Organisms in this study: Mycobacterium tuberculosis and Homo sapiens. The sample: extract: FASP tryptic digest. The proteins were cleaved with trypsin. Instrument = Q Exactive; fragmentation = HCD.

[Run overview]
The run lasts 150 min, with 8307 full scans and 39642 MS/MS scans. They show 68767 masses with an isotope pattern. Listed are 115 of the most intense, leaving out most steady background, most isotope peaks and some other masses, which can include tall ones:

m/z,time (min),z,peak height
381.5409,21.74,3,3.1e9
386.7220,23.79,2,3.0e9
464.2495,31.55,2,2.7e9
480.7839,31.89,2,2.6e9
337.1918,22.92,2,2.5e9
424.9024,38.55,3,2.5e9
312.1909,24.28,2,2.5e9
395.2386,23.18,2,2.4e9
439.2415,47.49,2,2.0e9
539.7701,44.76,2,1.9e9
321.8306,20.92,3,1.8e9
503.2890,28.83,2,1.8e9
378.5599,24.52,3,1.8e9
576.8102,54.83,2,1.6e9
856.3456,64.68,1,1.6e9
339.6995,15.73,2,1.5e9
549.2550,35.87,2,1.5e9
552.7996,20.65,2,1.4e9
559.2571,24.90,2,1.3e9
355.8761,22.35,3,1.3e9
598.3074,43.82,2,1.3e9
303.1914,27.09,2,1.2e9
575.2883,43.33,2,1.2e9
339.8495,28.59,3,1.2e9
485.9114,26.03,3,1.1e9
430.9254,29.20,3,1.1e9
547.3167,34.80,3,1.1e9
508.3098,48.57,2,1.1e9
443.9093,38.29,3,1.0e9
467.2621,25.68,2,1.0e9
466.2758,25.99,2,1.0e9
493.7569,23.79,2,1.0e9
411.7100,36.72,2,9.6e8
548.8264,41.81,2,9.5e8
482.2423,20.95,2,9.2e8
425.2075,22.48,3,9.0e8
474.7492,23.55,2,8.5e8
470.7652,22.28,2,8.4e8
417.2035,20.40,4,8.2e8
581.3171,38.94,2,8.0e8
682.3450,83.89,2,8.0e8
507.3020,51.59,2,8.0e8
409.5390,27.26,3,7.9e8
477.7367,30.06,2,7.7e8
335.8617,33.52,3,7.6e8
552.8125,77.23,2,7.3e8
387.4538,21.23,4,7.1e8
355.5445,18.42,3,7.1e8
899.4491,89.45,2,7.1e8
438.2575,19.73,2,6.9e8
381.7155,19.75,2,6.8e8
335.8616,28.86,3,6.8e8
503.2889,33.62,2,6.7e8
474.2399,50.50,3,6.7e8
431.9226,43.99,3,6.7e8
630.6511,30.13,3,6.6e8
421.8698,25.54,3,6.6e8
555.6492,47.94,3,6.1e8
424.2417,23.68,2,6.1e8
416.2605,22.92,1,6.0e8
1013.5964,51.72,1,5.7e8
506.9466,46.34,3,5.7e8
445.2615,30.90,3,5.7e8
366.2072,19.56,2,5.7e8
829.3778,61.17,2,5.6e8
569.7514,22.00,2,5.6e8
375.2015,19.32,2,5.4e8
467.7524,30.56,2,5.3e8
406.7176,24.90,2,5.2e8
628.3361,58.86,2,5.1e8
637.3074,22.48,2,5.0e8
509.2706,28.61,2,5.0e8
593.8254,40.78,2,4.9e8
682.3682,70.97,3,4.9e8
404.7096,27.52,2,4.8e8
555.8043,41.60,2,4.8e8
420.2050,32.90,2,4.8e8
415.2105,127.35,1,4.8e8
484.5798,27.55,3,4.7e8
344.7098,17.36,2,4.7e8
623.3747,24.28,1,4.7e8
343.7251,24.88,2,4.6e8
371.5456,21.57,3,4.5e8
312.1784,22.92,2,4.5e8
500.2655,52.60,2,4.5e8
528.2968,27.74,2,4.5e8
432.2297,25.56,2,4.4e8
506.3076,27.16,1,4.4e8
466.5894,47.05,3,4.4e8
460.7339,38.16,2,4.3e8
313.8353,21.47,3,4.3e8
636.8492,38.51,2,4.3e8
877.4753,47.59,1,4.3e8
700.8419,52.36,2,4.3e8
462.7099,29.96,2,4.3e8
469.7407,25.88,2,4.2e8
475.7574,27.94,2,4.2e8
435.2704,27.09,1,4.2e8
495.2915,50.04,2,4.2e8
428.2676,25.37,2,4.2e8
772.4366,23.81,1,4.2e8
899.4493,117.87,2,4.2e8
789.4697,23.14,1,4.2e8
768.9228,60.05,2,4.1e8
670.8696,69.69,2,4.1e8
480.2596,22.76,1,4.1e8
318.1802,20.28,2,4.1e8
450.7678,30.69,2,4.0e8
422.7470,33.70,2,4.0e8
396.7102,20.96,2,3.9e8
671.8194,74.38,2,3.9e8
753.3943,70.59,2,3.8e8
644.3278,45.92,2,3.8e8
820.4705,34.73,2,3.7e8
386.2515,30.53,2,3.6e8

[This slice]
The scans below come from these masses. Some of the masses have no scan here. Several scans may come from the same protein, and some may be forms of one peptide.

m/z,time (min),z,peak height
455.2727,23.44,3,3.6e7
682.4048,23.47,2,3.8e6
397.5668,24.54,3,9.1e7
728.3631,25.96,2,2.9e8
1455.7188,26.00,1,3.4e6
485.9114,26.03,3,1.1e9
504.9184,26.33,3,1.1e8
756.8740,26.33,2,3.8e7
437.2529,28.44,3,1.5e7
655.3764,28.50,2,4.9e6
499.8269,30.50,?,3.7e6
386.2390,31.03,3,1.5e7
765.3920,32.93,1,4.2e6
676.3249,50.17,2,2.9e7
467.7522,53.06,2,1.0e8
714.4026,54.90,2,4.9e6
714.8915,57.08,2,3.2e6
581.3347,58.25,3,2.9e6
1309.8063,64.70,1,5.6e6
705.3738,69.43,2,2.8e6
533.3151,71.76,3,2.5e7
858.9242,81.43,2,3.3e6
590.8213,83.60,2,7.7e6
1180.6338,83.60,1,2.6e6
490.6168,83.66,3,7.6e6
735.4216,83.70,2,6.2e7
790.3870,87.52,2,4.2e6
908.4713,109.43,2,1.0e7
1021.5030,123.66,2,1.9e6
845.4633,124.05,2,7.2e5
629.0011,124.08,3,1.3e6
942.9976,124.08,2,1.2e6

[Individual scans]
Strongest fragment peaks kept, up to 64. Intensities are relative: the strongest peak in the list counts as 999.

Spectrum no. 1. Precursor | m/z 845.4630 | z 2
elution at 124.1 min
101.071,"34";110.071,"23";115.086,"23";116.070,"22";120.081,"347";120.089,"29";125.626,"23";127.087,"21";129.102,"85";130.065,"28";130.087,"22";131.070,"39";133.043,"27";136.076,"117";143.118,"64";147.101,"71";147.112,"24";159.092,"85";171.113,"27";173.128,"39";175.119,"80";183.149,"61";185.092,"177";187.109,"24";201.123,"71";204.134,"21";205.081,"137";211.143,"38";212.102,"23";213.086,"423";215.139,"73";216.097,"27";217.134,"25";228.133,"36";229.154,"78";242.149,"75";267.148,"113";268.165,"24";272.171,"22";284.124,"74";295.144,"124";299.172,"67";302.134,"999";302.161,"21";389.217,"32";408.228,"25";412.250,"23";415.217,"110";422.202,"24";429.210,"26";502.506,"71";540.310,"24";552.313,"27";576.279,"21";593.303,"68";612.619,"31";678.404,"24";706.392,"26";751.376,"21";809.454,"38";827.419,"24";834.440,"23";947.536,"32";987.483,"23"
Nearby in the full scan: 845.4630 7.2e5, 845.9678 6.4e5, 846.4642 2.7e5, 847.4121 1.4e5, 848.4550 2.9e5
Annotation:
Q immonium 101.07
F immonium 120.08
int. GI-CO 143.12
int. GI 171.11
int. LP-CO 183.15
int. PD-CO 185.09
y2 205.08
int. LP 211.14
int. PD 213.09
int. TI 215.14
int. NT 216.10
int. LN 228.13
int. LQ 242.15
a2 267.15
y3-H2O 284.12
b2 295.14
int. LQG 299.17
y3 302.13
int. FLQ 389.22
b3 408.23
y4 415.22
b5-NH3 576.28
b5 593.30
b6 706.39
b7 834.44
b8 947.54
Peptide call: FFLQGIQLNTILPDA - 99%
From: Lysosome-associated membrane glycoprotein 1 (LAMP1, P11279)

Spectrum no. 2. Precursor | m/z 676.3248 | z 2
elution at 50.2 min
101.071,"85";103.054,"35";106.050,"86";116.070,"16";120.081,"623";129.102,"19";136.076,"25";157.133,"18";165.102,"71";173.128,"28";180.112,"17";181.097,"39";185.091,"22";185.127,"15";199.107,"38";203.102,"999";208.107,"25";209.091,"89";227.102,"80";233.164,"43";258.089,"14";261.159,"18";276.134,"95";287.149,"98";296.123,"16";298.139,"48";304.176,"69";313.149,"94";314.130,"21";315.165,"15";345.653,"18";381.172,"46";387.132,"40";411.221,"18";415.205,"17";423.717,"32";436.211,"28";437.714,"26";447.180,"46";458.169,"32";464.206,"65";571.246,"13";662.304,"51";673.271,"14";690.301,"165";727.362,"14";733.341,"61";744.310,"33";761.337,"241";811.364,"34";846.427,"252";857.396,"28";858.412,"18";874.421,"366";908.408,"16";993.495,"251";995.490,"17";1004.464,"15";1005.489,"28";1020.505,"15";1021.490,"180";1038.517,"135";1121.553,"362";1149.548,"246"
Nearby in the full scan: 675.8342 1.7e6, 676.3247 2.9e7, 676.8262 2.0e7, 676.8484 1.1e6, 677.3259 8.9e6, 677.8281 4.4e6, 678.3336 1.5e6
Annotation:
Q immonium 101.07
y1 106.05
F immonium 120.08
int. AL-CO 157.13
y2-H2O 185.09
int. AL 185.13
int. PE-CO 199.11
y2 203.10
int. PE-H2O 209.09
int. PE 227.10
int. LF-CO 233.16
int. C(+57.02)P 258.09
int. LF 261.16
int. FQ 276.13
b2-NH3 287.15
int. PEA 298.14
b2 304.18
y3-H2O 313.15
y3-NH3 314.13
b5++ 345.65
b6++ 381.17
int. C(+57.02)PE 387.13
int. PEAL 411.22
a3 436.21
b7++ 437.71
b3-NH3 447.18
int. C(+57.02)PEA 458.17
b3 464.21
a5 662.30
b5-NH3 673.27
b5 690.30
a6 733.34
b6-NH3 744.31
b6 761.34
a7 846.43
b7-NH3 857.40
b7 874.42
a8 993.50
b8-NH3 1004.46
b8 1021.49
a9 1121.55
b9 1149.55
Peptide call: FRC(+57.02)PEALFQPS - 50%; else FRC(+57.02)PEAIFQPS - 50%
Leucine and isoleucine cannot be told apart here.
From: Actin, cytoplasmic 1 (ACTB, P60709) (or a close relative)

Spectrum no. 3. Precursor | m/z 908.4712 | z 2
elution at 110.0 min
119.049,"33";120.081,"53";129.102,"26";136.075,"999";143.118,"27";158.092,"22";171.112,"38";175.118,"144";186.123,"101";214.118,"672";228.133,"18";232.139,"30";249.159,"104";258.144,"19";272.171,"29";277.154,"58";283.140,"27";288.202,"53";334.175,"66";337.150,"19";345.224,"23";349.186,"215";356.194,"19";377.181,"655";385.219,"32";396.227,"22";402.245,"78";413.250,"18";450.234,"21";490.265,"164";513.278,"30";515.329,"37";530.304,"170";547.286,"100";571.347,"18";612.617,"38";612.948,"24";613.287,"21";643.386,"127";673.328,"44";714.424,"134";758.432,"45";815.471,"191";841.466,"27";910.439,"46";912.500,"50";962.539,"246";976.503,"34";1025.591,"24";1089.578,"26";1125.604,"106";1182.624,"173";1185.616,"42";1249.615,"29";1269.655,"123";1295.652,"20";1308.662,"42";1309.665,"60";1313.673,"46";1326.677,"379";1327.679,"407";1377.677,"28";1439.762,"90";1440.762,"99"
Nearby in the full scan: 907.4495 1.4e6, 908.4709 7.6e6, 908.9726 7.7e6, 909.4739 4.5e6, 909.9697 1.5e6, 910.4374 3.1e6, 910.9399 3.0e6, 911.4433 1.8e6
Annotation:
F immonium 120.08
y1-NH3 158.09
y1 175.12
a3 349.19
b3 377.18
b4 490.27
b5 547.29
y12 1269.66
y13-H2O 1308.66
y13-H2O M+1 1309.67
y13 1326.68
y13 M+1 1327.68
y14 1439.76
y14 M+1 1440.76
Peptide call: (+43.01)-VSFLGAQLPPEVAAM(+15.99)AR - 40%
From: COMM domain-containing protein 5 (COMMD5, Q9GZQ3), if the peptide is right

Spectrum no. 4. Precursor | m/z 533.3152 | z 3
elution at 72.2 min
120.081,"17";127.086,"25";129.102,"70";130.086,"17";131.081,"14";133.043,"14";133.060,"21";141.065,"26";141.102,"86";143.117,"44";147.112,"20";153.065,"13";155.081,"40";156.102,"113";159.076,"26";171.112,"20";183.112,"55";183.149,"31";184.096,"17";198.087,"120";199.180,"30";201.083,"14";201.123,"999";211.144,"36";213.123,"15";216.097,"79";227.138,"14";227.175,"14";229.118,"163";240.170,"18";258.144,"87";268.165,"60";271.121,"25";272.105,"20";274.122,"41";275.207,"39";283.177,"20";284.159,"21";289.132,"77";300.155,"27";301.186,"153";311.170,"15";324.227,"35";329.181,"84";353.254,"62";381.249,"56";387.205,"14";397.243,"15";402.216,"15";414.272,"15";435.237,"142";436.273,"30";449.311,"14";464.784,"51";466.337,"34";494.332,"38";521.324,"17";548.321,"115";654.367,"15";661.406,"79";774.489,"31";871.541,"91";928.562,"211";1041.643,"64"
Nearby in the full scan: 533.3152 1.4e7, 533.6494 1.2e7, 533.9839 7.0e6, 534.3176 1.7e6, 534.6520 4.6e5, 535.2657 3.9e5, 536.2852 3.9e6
Annotation:
int. GP-CO 127.09
y1-H2O 129.10
y1-NH3 130.09
int. AS-CO 131.08
C(cam) immonium 133.04
int. AS-H2O 141.07
int. GL-CO 143.12
y1 147.11
int. GP 155.08
int. AS 159.08
int. GL 171.11
int. PL-CO 183.15
int. ASG-H2O 198.09
int. LI-CO 199.18
a2 201.12
int. PL 211.14
int. ASG 216.10
int. LI 227.18
b2 229.12
int. SGL 258.14
int. IGP 268.17
int. IC(+57.02) 274.12
y2 275.21
int. C(+57.02)K 289.13
b3 300.16
int. PLI 324.23
int. IASG 329.18
int. LIGP 381.25
int. IIC(+57.02) 387.21
int. IC(+57.02)K 402.22
y3 435.24
y7++ 436.27
y8++ 464.78
y9++ 521.32
y4 548.32
y5 661.41
y6 774.49
y7 871.54
y8 928.56
y9 1041.64
Peptide call: DIASGLIGPLIIC(+57.02)KK - 99%
From: Ceruloplasmin (CP, P00450)

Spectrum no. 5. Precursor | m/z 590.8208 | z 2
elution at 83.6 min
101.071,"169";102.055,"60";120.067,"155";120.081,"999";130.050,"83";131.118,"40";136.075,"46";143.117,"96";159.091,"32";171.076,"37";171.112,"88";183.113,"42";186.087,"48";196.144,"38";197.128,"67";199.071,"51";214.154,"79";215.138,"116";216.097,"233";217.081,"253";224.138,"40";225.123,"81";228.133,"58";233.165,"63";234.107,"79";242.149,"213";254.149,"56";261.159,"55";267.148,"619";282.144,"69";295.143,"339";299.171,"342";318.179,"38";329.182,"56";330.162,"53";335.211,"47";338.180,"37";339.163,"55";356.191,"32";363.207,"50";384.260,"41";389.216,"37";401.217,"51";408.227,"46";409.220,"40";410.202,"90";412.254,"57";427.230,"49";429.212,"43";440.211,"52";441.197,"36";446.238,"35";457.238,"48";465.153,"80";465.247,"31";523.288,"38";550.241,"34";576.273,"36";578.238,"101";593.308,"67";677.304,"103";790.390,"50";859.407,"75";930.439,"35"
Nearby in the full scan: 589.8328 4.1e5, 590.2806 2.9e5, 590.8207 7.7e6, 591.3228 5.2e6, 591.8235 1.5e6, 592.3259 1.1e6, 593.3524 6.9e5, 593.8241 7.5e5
Relative to scan 1, this peptide measures about 509.28 Da lighter. The peaks in common include scan 1's b2, b3 and b5.
Annotation:
Q immonium 101.07
y1-H2O 102.06
y1 120.07
F immonium 120.08
int. GI-CO 143.12
int. GI 171.11
int. QG 186.09
int. LQ-CO 214.15
y2-H2O 216.10
y2-NH3 217.08
int. LN 228.13
int. FL-CO 233.17
y2 234.11
int. LQ 242.15
int. FL 261.16
a2 267.15
b2 295.14
int. LQG 299.17
y3-H2O 329.18
y3-NH3 330.16
int. QLN 356.19
int. FLQ 389.22
b3 408.23
int. LQGI 412.25
int. QGIQ 427.23
int. FLQG 446.24
y4-H2O 457.24
b5 593.31
Peptide call: FFLQGIQLNT - 99%
From: Lysosome-associated membrane glycoprotein 1 (LAMP1, P11279)

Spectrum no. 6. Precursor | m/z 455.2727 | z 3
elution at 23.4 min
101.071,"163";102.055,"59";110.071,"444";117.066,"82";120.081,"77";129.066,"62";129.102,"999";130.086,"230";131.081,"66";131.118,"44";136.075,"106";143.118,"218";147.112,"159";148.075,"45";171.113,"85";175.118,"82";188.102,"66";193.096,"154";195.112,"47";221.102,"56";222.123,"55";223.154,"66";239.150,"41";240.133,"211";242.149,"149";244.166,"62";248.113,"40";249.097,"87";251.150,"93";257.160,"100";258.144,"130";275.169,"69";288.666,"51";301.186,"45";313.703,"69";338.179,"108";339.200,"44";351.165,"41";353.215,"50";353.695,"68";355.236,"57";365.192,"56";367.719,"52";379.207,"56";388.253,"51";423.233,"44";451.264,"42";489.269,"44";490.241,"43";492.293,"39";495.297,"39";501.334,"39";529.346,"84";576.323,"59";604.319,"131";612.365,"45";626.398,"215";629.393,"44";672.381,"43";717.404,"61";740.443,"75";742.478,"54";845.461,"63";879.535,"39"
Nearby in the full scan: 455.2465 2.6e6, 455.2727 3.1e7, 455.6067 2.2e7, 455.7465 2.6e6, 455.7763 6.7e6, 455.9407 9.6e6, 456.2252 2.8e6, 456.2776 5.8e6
Annotation:
Q immonium 101.07
a1 102.06
H immonium 110.07
y1-H2O 129.10
y1-NH3 130.09
y1 147.11
b2-H2O 240.13
y2-H2O 257.16
b2 258.14
y2 275.17
b3-H2O 339.20
int. VQH 365.19
int. QHI 379.21
y3 388.25
b7-H2O++ 423.23
int. HIQL 492.29
y4 501.33
b5-H2O 604.32
y5-NH3 612.37
y5 629.39
b6-H2O 717.40
y6 742.48
b7-H2O 845.46
y7 879.54
Peptide call: EKVQHIQLLQK - 99%
From: Fibrinogen alpha chain (FGA, P02671)

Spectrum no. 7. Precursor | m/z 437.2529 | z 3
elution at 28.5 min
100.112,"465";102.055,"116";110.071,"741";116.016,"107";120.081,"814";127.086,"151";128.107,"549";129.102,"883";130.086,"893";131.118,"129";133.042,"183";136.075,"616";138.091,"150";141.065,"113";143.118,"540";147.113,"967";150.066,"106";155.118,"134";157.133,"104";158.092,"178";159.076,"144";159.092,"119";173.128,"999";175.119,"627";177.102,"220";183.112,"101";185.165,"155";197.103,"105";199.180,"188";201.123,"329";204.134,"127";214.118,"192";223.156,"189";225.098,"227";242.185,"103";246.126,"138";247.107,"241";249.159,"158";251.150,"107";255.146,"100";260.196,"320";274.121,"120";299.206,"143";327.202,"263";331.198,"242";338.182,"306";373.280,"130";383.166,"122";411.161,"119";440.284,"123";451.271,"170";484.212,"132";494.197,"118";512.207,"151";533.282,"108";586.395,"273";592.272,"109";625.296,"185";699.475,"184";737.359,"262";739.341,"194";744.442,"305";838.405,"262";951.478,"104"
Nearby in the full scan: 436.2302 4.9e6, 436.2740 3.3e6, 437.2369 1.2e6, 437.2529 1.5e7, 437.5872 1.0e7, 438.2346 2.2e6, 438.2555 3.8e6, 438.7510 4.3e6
Annotation:
E immonium 102.06
H immonium 110.07
y1-H2O 129.10
y1-NH3 130.09
y1 147.11
a2 173.13
b2-H2O 183.11
b2 201.12
int. GGV 214.12
y2-H2O 242.19
y2 260.20
int. IGGV 327.20
int. SHI 338.18
y3 373.28
int. GESH 411.16
y6 586.40
y7 699.48
b9 838.41
Peptide call: VTGESHIGGVLLK - 99%
From: Fermitin family homolog 3 (FERMT3, Q86UX7)

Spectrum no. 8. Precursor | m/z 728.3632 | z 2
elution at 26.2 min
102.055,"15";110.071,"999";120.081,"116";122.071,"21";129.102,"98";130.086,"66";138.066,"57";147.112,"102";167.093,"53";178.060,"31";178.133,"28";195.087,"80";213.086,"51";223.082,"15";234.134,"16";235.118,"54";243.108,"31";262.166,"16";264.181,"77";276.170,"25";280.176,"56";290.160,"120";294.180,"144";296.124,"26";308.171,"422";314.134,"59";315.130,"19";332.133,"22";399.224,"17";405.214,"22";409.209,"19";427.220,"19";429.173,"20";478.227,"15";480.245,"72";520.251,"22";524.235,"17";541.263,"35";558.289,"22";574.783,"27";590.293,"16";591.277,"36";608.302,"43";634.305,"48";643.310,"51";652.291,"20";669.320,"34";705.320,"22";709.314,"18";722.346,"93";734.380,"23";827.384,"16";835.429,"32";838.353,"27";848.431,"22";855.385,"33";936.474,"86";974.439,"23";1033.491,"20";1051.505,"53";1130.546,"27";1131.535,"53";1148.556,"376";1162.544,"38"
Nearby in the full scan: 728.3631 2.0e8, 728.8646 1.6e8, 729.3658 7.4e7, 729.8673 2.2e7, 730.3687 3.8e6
Annotation:
E immonium 102.06
H immonium 110.07
F immonium 120.08
y1-H2O 129.10
y1-NH3 130.09
y1 147.11
int. GH-CO 167.09
int. GH 195.09
int. PD 213.09
int. HP 235.12
int. NQ 243.11
y2-H2O 276.17
a3 280.18
b3-H2O 290.16
y2 294.18
int. PDT-H2O 296.12
b3 308.17
int. PDT 314.13
int. QGE 315.13
y3-H2O 405.21
y7-H2O++ 409.21
int. PDTL 427.22
int. NQGE 429.17
y4 480.25
b5 520.25
int. PDTLN 541.26
y10++ 574.78
y5-H2O 590.29
y5-NH3 591.28
y5 608.30
y11-H2O++ 634.31
y11++ 643.31
int. PDTLNQ 669.32
y6-NH3 705.32
y6 722.35
b7 734.38
y7 835.43
b8 848.43
y8 936.47
y9 1051.51
y10-H2O 1130.55
y10-NH3 1131.54
y10 1148.56
b11 1162.54
Peptide call: LGHPDTLNQGEFK - 99%
From: Protein S100-A9 (S100A9, P06702)

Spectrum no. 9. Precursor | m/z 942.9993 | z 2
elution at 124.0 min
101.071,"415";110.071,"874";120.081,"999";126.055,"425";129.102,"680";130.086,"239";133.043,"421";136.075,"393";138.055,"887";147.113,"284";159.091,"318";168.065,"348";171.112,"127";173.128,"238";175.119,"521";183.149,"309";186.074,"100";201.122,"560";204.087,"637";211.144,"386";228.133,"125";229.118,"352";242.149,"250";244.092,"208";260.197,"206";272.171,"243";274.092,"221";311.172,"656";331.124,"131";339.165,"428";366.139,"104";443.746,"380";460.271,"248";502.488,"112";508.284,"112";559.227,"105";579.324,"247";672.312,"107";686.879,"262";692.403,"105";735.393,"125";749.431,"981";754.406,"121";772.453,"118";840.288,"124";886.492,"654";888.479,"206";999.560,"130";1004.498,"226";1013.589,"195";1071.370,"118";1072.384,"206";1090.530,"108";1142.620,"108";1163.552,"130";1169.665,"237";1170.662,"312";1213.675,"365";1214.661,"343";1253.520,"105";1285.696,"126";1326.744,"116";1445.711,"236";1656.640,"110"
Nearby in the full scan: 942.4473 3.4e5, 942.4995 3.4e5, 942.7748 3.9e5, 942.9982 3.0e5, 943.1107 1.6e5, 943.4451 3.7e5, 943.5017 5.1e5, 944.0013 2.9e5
Annotation:
Q immonium 101.07
y1-H2O 129.10
y1-NH3 130.09
y1 147.11
a2 201.12
b2 229.12
y2 260.20
y4 460.27
b5 559.23
b6 672.31
y7 772.45
y9 1013.59
y10 1142.62
y11 1213.68
y12 1326.74
Peptide call: DLSDQIAELQAQIAELK - 99%
From: Myosin-9 (MYH9, P35579)

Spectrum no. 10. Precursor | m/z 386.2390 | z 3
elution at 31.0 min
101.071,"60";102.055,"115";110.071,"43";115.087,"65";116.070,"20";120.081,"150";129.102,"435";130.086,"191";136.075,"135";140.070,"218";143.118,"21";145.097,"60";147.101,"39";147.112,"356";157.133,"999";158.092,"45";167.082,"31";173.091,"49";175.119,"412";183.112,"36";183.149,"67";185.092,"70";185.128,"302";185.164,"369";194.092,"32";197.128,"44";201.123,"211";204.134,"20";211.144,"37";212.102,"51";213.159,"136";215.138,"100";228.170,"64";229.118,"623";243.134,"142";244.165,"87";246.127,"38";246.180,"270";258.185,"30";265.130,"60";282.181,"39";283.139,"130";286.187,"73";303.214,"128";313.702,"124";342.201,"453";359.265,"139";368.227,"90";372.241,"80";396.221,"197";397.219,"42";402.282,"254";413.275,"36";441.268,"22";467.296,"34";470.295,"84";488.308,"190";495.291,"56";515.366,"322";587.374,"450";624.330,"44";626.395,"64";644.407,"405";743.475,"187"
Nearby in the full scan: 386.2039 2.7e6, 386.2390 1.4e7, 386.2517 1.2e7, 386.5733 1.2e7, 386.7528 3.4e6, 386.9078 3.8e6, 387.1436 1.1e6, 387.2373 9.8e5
Annotation:
E immonium 102.06
y1-H2O 129.10
y1-NH3 130.09
y1 147.11
a2 185.16
b2 213.16
y2-H2O 228.17
y2 246.18
y4++ 258.19
y5-H2O++ 313.70
y3 359.27
y4 515.37
y5-H2O 626.40
y5 644.41
Peptide call: LVGLEERIVK isolated at M+1 - 75%

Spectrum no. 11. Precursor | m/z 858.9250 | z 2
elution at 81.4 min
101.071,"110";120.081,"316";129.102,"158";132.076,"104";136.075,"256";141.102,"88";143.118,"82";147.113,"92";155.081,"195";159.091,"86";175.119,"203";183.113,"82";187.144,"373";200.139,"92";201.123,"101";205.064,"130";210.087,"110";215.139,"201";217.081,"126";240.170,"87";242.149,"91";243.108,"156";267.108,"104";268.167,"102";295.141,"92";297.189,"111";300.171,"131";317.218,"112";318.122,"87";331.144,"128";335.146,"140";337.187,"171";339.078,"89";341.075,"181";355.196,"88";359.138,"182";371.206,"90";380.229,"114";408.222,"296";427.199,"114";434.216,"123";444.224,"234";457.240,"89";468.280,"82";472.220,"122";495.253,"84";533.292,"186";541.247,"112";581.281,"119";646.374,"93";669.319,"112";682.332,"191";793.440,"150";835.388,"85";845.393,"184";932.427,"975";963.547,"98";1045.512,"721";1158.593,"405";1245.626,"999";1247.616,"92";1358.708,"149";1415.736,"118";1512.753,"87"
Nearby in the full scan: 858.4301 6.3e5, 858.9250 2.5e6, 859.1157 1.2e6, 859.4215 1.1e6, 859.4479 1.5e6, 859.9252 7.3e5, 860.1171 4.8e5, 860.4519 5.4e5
Annotation:
F immonium 120.08
Y immonium 136.08
int. GP 155.08
y1 175.12
int. LS-H2O 183.11
int. LS 201.12
b2 205.06
int. PGL 268.17
b4-CH4SO 295.14
y2-NH3 318.12
a4 331.14
y2 335.15
int. PGLS 355.20
b4 359.14
b5-CH4SO 408.22
y3 434.22
a5 444.22
int. PGLSL 468.28
b5 472.22
b6-CH4SO 495.25
b6-H2O 541.25
y4 581.28
y5 682.33
y6 845.39
y7 932.43
y8 1045.51
y9 1158.59
y10 1245.63
y11 1358.71
y12 1415.74
Peptide call: M(+15.99)GPGLSLISYTFVC(+57.02)R - 99%
From: CD177 antigen (CD177, Q8N6Q3)

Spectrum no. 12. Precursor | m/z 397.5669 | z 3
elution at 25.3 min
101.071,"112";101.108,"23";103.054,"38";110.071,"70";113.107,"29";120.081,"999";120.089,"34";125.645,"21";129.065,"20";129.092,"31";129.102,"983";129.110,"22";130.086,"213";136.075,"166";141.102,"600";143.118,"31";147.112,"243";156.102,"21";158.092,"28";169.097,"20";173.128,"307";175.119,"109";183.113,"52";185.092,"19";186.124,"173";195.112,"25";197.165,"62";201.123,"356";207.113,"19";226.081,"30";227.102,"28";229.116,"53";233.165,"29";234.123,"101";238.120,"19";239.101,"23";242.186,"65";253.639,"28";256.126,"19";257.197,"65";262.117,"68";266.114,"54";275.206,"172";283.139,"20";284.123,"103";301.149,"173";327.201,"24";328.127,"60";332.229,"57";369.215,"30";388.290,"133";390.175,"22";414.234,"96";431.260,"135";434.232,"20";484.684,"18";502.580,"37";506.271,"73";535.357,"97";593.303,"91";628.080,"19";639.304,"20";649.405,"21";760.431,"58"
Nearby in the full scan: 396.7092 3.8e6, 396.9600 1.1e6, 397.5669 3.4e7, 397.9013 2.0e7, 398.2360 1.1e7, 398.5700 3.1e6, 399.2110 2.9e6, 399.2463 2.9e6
Annotation:
Q immonium 101.07
K immonium 101.11
F immonium 120.08
y1-H2O 129.10
y1-NH3 130.09
y1 147.11
b1 186.12
y2-H2O 257.20
y2 275.21
b2-H2O 283.14
b2-NH3 284.12
b2 301.15
y3 388.29
int. QNF 390.18
b3 414.23
y4 535.36
b5-NH3 639.30
y5 649.41
y6-NH3 760.43
Peptide call: (+57.02)-KDLQNFLKK - 60%; else K(+57.02)DLQNFLKK - 30%
Positional isomers that this scan does not fully resolve.
From: Protein S100-A9 (S100A9, P06702)

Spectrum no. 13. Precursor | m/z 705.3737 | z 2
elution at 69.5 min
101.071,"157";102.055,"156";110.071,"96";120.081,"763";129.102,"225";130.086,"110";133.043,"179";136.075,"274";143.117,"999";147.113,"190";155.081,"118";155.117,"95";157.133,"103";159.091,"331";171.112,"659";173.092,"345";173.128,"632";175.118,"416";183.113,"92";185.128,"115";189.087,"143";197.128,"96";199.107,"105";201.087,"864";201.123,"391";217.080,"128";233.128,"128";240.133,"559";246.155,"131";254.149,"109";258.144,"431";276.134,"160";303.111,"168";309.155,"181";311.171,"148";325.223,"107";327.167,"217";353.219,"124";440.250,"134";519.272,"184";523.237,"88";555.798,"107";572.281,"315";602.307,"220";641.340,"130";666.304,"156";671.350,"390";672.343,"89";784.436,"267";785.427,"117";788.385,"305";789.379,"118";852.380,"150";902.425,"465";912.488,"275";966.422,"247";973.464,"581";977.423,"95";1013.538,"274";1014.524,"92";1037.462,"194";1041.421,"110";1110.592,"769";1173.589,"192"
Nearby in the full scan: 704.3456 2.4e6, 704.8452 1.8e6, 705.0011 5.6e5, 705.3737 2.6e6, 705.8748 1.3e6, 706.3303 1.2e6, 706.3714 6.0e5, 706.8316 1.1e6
Annotation:
Q immonium 101.07
E immonium 102.06
F immonium 120.08
Y immonium 136.08
a2 173.09
y1 175.12
b2 201.09
int. PTQ-H2O 309.16
int. PTQ 327.17
int. PTQL 440.25
y9++ 555.80
y4 572.28
y5 671.35
y6 784.44
y7 912.49
y8 1013.54
y9 1110.59
Peptide call: AEVPTQLVSYFR - 99%
From: Copine-1 (CPNE1, Q99829)

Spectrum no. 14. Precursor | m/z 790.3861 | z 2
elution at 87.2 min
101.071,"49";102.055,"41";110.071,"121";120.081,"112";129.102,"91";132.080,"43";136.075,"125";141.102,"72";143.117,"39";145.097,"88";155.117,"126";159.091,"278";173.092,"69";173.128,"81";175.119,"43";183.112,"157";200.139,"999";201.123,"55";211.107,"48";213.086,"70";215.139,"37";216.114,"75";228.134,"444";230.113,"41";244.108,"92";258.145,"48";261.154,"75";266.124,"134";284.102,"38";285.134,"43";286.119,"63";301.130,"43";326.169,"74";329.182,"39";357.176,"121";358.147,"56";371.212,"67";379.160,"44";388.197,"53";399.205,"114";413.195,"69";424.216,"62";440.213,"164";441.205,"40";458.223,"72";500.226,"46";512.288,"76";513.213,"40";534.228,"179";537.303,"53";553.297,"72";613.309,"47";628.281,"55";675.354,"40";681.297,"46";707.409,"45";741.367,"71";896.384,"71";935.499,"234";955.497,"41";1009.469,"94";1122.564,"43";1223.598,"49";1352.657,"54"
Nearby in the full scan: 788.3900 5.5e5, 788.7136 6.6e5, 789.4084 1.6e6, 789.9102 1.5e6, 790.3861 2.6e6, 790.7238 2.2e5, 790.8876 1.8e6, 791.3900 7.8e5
Annotation:
Q immonium 101.07
E immonium 102.06
H immonium 110.07
F immonium 120.08
Y immonium 136.08
a2 200.14
b2-NH3 211.11
int. TI 215.14
b2 228.13
int. HQ 266.12
int. FH 285.13
a3 329.18
b3 357.18
y3-H2O 379.16
b4-H2O 440.21
b4 458.22
int. NTFH 500.23
y4 534.23
b5-H2O 553.30
y5 681.30
y7 896.38
y8 1009.47
y10 1223.60
Peptide call: NIETIINTFHQYS - 99%
From: Protein S100-A9 (S100A9, P06702)

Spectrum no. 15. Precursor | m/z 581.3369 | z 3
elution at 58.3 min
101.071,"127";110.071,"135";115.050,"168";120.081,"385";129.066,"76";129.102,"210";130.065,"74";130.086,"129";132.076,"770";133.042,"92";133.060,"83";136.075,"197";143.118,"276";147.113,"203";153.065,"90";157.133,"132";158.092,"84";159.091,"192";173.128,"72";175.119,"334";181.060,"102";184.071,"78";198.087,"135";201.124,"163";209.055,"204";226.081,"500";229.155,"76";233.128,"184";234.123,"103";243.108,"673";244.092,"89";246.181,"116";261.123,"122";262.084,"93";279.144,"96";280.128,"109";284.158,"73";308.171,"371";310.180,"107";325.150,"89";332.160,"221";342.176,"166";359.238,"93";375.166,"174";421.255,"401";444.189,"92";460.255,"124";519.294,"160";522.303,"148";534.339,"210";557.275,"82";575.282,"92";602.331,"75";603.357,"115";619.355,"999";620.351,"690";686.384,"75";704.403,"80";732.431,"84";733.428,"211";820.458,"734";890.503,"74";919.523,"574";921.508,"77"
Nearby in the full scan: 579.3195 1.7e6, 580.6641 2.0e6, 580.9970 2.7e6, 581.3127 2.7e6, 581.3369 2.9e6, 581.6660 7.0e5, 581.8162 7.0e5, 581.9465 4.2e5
Annotation: none made
Peptide call: unknown

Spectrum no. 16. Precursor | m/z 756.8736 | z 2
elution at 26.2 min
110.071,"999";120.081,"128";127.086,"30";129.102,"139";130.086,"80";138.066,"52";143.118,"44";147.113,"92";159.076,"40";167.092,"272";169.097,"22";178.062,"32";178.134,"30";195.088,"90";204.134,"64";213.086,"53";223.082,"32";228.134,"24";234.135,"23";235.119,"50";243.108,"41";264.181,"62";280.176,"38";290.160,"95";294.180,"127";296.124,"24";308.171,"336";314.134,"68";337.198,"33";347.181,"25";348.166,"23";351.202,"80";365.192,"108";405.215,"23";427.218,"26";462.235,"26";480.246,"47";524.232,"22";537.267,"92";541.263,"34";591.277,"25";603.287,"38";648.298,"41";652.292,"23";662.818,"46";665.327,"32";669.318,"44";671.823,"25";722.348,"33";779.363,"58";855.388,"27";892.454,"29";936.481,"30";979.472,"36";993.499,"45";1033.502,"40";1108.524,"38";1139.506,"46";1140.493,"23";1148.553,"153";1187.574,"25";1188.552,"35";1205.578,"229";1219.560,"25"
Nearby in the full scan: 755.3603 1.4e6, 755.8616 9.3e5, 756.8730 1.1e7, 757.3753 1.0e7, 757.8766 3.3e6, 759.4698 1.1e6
Relative to scan 8, the neutral mass is about 57.02 Da heavier. Recurring here: scan 8's b3, y1 and y2. Shifted by that mass: scan 8's b11 to 1219.56, y4 to 537.27, y5 to 665.33, y6 to 779.36, y7 to 892.45.
Annotation:
H immonium 110.07
F immonium 120.08
y1-H2O 129.10
y1-NH3 130.09
a2 143.12
y1 147.11
int. GH-CO 167.09
int. GH 195.09
int. PD 213.09
int. LN 228.13
int. HP 235.12
int. NQ 243.11
a3 280.18
b3-H2O 290.16
y2 294.18
int. PDT-H2O 296.12
b3 308.17
int. PDT 314.13
int. PDTL 427.22
y3-H2O 462.24
y3 480.25
y4 537.27
int. PDTLN 541.26
y10++ 603.29
y5-NH3 648.30
y11-H2O++ 662.82
y5 665.33
int. PDTLNQ 669.32
y11++ 671.82
y6 779.36
y7 892.45
y8 993.50
b10 1033.50
y9 1108.52
y10-H2O 1187.57
y10-NH3 1188.55
y10 1205.58
b11 1219.56
Peptide call: LGHPDTLNQGE(+57.02)FK - 90%
From: Protein S100-A9 (S100A9, P06702)

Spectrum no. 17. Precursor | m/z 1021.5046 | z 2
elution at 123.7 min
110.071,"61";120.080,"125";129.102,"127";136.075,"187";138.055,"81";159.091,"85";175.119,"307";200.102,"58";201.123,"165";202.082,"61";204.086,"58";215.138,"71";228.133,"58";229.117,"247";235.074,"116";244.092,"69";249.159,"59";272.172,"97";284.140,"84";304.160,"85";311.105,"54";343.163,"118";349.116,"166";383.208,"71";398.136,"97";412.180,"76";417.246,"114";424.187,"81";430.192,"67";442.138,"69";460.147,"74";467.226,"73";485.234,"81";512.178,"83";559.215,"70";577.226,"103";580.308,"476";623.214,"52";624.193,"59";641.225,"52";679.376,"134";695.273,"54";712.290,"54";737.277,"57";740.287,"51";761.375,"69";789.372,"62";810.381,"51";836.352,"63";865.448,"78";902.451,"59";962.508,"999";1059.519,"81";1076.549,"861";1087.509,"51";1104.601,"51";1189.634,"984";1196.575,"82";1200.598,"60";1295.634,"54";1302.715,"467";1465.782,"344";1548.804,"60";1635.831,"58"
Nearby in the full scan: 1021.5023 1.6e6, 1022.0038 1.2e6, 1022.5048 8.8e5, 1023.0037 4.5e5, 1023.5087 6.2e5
Annotation:
Y immonium 136.08
W immonium 159.09
y1 175.12
a2 201.12
int. NS 202.08
int. IN 228.13
b2 229.12
int. SM(+15.99) 235.07
int. EN 244.09
int. PW 284.14
y2 304.16
int. M(+15.99)Y 311.11
b3 343.16
int. NSM(+15.99) 349.12
int. PWV 383.21
int. SM(+15.99)Y 398.14
b4-H2O 412.18
y3 417.25
int. M(+15.99)YI 424.19
b4 430.19
int. NSM(+15.99)Y 512.18
b5-H2O 559.22
b5 577.23
y4 580.31
y5 679.38
b6 740.29
b7-CH4SO 789.37
b7-NH3 836.35
y6 865.45
y7 962.51
y8-NH3 1059.52
y8 1076.55
y9 1189.63
y10 1302.72
y11 1465.78
Peptide call: VENSM(+15.99)YIINPWVYLER - 99%
From: Protein LEG1 homolog (LEG1, Q6P5S2)

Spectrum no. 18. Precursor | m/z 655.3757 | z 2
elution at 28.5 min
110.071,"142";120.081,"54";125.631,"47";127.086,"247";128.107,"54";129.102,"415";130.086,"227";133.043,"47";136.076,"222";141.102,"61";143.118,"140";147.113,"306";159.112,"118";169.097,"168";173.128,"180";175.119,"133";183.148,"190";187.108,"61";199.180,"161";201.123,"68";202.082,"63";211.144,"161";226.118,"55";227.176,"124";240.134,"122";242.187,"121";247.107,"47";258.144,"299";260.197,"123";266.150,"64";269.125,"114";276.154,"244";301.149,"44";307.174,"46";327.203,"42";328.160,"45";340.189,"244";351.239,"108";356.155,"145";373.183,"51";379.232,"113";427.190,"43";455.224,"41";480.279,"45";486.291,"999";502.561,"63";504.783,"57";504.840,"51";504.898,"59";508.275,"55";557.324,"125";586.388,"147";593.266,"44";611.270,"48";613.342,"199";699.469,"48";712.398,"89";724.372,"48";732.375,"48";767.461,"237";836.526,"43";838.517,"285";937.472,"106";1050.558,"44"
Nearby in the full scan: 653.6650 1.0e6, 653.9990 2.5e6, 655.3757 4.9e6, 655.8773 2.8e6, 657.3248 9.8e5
Same neutral mass as scan 7, in a different charge state and at about the same time. Shared peaks include scan 7's b2, y1, y2, y6 and y7.
Annotation:
H immonium 110.07
y1-H2O 129.10
y1-NH3 130.09
y1 147.11
a2 173.13
b2 201.12
b3-H2O 240.13
y2-H2O 242.19
b3 258.14
y2 260.20
int. IGGV 327.20
y6 586.39
b6-H2O 593.27
b6 611.27
y7 699.47
b7 724.37
y8 836.53
b10 937.47
b11 1050.56
Peptide call: VTGESHIGGVLLK - 99%
From: Fermitin family homolog 3 (FERMT3, Q86UX7)

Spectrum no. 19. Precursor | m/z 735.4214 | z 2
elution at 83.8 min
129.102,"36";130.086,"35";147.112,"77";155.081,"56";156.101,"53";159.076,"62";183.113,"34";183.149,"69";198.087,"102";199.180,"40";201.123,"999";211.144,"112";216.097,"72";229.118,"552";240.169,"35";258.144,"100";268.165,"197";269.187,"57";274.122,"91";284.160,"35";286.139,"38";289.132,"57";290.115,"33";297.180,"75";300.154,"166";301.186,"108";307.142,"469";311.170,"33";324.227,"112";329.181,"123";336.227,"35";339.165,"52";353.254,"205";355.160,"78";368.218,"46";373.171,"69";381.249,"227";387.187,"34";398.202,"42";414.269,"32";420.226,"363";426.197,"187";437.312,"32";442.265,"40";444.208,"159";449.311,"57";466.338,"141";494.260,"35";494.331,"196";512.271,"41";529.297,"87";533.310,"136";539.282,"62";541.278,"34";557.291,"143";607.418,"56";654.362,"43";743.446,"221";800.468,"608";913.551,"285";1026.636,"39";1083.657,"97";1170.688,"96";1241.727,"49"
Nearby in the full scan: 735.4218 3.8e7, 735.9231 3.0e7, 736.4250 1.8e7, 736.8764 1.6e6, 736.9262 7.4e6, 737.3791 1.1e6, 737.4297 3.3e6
Against scan 4, this peptide measures about 128.10 Da lighter. Shared peaks include scan 4's b2, b3 and y1. Moved by the same mass: that scan's y3 to 307.14 (y2 here), y4 to 420.23 (y3 here), y5 to 533.31 (y4 here), y7 to 743.45 (y6 here), y8 to 800.47 (y7 here).
Annotation:
y1-H2O 129.10
y1-NH3 130.09
y1 147.11
int. GP 155.08
int. AS 159.08
int. PL-CO 183.15
int. ASG-H2O 198.09
a2 201.12
int. PL 211.14
int. ASG 216.10
b2 229.12
int. SGL 258.14
int. IGP 268.17
int. IC(+57.02) 274.12
y2-H2O 289.13
y2-NH3 290.12
b3 300.15
y2 307.14
int. PLI 324.23
int. IASG 329.18
int. LIGP 381.25
b4 387.19
y3 420.23
b5-H2O 426.20
int. PLII 437.31
b5 444.21
a6 529.30
y4 533.31
b6-H2O 539.28
b6 557.29
y6 743.45
y7 800.47
y8 913.55
y9 1026.64
y10 1083.66
y11 1170.69
y12 1241.73
Peptide call: DIASGLIGPLIIC(+57.02)K - 99%
From: Ceruloplasmin (CP, P00450)

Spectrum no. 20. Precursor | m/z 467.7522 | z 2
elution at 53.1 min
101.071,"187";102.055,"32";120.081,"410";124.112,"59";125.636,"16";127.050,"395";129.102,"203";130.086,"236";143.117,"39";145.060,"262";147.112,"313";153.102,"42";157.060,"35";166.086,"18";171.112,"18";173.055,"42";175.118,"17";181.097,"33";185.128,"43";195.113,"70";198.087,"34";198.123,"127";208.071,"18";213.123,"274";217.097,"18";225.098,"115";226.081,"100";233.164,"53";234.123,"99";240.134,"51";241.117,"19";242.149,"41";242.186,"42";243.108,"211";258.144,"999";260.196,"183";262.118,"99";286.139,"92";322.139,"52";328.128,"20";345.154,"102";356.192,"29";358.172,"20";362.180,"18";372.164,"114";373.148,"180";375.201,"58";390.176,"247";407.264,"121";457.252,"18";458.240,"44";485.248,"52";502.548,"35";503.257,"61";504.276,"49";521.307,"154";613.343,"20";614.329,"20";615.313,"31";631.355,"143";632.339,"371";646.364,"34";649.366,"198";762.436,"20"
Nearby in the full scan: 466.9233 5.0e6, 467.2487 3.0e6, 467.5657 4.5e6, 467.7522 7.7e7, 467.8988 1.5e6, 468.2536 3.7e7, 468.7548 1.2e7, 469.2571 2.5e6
Annotation:
Q immonium 101.07
F immonium 120.08
y1-H2O 129.10
y1-NH3 130.09
a1 145.06
y1 147.11
b1 173.06
int. NF-CO 234.12
int. LQ 242.15
y2-H2O 242.19
int. QN 243.11
a2 258.14
y2 260.20
int. NF 262.12
b2 286.14
int. LQN 356.19
int. NFL 375.20
int. QNF 390.18
y3 407.26
int. LQNF 503.26
y4-NH3 504.28
y4 521.31
y5-NH3 632.34
y5 649.37
Peptide call: (+57.02)-DLQNFLK - 70%; else D(+57.02)LQNFLK - 5%
Positional isomers that this scan does not fully resolve.
From: Protein S100-A9 (S100A9, P06702), if the peptide is right

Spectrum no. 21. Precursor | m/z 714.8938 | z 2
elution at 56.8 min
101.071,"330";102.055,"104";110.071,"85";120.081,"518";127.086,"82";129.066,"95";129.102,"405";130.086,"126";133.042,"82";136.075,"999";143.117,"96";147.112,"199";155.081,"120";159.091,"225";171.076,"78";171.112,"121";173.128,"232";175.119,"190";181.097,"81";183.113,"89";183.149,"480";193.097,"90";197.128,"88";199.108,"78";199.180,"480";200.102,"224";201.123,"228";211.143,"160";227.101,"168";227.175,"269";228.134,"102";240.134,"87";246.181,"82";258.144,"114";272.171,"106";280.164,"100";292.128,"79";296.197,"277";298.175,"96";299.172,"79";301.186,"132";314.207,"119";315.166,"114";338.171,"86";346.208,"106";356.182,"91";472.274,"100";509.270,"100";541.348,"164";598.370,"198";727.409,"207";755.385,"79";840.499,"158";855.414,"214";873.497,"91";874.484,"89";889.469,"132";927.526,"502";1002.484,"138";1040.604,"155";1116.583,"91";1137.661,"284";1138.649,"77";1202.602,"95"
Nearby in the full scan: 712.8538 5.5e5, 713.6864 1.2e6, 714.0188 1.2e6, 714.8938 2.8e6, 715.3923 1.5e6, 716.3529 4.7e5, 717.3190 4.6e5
Annotation:
a2 101.07
b2 129.07
Y immonium 136.08
y1 175.12
int. PLS-H2O 280.16
b3 292.13
int. LSI-H2O 296.20
int. PLS 298.18
int. LSI 314.21
y5 541.35
y6 727.41
y7 840.50
y8 927.53
y9 1040.60
y10 1137.66
Peptide call: GAYPLSIE(+57.02)PIGVR - 70%
From: Ceruloplasmin (CP, P00450), if the peptide is right

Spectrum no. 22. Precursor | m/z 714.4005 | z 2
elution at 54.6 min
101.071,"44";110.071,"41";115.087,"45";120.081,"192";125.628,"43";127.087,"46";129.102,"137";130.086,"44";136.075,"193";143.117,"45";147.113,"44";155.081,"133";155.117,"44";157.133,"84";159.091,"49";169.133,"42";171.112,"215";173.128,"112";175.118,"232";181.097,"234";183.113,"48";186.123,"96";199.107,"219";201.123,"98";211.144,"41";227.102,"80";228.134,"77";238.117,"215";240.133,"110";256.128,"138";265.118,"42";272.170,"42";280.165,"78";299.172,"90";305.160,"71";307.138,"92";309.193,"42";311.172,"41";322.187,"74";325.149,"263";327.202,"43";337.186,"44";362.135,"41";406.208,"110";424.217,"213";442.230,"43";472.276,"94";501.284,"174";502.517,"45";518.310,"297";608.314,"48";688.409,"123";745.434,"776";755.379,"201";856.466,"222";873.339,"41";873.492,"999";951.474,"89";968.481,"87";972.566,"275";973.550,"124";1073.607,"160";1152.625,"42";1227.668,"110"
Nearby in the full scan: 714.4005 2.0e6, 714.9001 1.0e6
Annotation:
Q immonium 101.07
F immonium 120.08
int. GP-CO 127.09
int. GL-CO 143.12
int. GP 155.08
int. GL 171.11
a2 173.13
y1 175.12
int. PT-H2O 181.10
b2-H2O 183.11
int. PT 199.11
b2 201.12
int. LP 211.14
int. VQ 228.13
int. GPT-H2O 238.12
b3-H2O 240.13
int. GPT 256.13
y2-NH3 305.16
y2 322.19
b4-H2O 337.19
y4-NH3 501.28
y4 518.31
y6 688.41
y7 745.43
y8-NH3 856.47
y8 873.49
y9 972.57
y10 1073.61
y12 1227.67
Peptide call: ISGPTVQGGLPVFR - 99%
From: Phospholipase B-like 1 (PLBD1, Q6P4A8)

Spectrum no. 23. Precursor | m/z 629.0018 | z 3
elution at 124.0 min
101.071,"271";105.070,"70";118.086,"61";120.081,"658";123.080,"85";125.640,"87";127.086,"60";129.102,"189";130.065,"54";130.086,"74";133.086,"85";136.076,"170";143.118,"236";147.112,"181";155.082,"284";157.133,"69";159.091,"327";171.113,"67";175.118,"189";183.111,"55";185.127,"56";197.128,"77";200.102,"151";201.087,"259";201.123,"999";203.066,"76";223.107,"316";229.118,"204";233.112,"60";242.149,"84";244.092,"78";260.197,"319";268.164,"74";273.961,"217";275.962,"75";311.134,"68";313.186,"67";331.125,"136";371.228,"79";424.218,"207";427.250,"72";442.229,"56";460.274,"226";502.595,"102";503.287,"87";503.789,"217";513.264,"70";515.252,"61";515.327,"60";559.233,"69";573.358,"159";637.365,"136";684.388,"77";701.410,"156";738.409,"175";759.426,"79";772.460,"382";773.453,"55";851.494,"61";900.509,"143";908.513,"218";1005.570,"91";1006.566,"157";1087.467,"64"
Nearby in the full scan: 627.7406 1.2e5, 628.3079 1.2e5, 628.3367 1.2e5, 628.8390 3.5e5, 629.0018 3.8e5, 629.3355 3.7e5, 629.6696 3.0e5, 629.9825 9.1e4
Same neutral mass as scan 9, at another charge and at about the same time. Recurring here: scan 9's b2, b5, y1, y2, y4 and y7.
Annotation:
Q immonium 101.07
y1-H2O 129.10
y1-NH3 130.09
y1 147.11
a2 201.12
b2 229.12
y2 260.20
int. QIA 313.19
int. SDQ 331.13
y3-H2O 371.23
int. IAEL 427.25
int. QIAE 442.23
y4 460.27
b5 559.23
y5 573.36
y6-NH3 684.39
y6 701.41
y7 772.46
y8 900.51
Peptide call: DLSDQIAELQAQIAELK - 99%
From: Myosin-9 (MYH9, P35579)

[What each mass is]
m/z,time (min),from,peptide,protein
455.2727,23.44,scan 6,EKVQHIQLLQK,FGA
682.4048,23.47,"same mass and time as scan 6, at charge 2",EKVQHIQLLQK,FGA
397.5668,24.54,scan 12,(+57.02)-KDLQNFLKK (site uncertain),S100A9
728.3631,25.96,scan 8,LGHPDTLNQGEFK,S100A9
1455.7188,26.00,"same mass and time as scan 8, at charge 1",LGHPDTLNQGEFK,S100A9
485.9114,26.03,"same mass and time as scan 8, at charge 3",LGHPDTLNQGEFK,S100A9
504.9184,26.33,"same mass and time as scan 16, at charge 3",LGHPDTLNQGE(+57.02)FK,S100A9
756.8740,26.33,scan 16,LGHPDTLNQGE(+57.02)FK,S100A9
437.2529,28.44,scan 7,VTGESHIGGVLLK,FERMT3
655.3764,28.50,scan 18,VTGESHIGGVLLK,FERMT3
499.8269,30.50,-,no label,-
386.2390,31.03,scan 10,LVGLEERIVK isolated at M+1 (uncertain),-
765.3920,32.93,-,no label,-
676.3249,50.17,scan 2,FRC(+57.02)PEALFQPS (I or L uncertain),ACTB (or a close relative)
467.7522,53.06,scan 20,(+57.02)-DLQNFLK (uncertain),"S100A9, if the peptide is right"
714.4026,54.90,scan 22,ISGPTVQGGLPVFR,PLBD1
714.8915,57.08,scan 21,GAYPLSIE(+57.02)PIGVR (uncertain),"CP, if the peptide is right"
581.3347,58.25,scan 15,no label,-
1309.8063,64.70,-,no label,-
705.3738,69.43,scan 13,AEVPTQLVSYFR,CPNE1
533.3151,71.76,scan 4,DIASGLIGPLIIC(+57.02)KK,CP
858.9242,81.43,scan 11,M(+15.99)GPGLSLISYTFVC(+57.02)R,CD177
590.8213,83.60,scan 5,FFLQGIQLNT,LAMP1
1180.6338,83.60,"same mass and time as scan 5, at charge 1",FFLQGIQLNT,LAMP1
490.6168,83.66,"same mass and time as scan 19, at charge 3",DIASGLIGPLIIC(+57.02)K,CP
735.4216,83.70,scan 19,DIASGLIGPLIIC(+57.02)K,CP
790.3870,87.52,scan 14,NIETIINTFHQYS,S100A9
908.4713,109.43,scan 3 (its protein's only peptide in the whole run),(+43.01)-VSFLGAQLPPEVAAM(+15.99)AR (only a guess),"COMMD5, if the peptide is right (rests on one peptide)"
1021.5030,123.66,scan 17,VENSM(+15.99)YIINPWVYLER,LEG1
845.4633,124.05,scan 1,FFLQGIQLNTILPDA,LAMP1
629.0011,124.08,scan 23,DLSDQIAELQAQIAELK,MYH9
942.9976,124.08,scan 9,DLSDQIAELQAQIAELK,MYH9

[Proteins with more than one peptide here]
- Scans 1 and 5: 2 peptides of Lysosome-associated membrane glycoprotein 1 (LAMP1, P11279). These scans cover residues 299-313 of its 417 residues.
- Scans 4 and 19: 2 peptides of Ceruloplasmin (CP, P00450). These scans cover residues 188-202 of its 1065 residues. Scan 21 may belong here too.
- Scans 8, 12, 14 and 16: 3 peptides of Protein S100-A9 (S100A9, P06702). These scans cover residues 11-23, 26-38 and 43-51 of its 114 residues. Scan 20 may belong here too.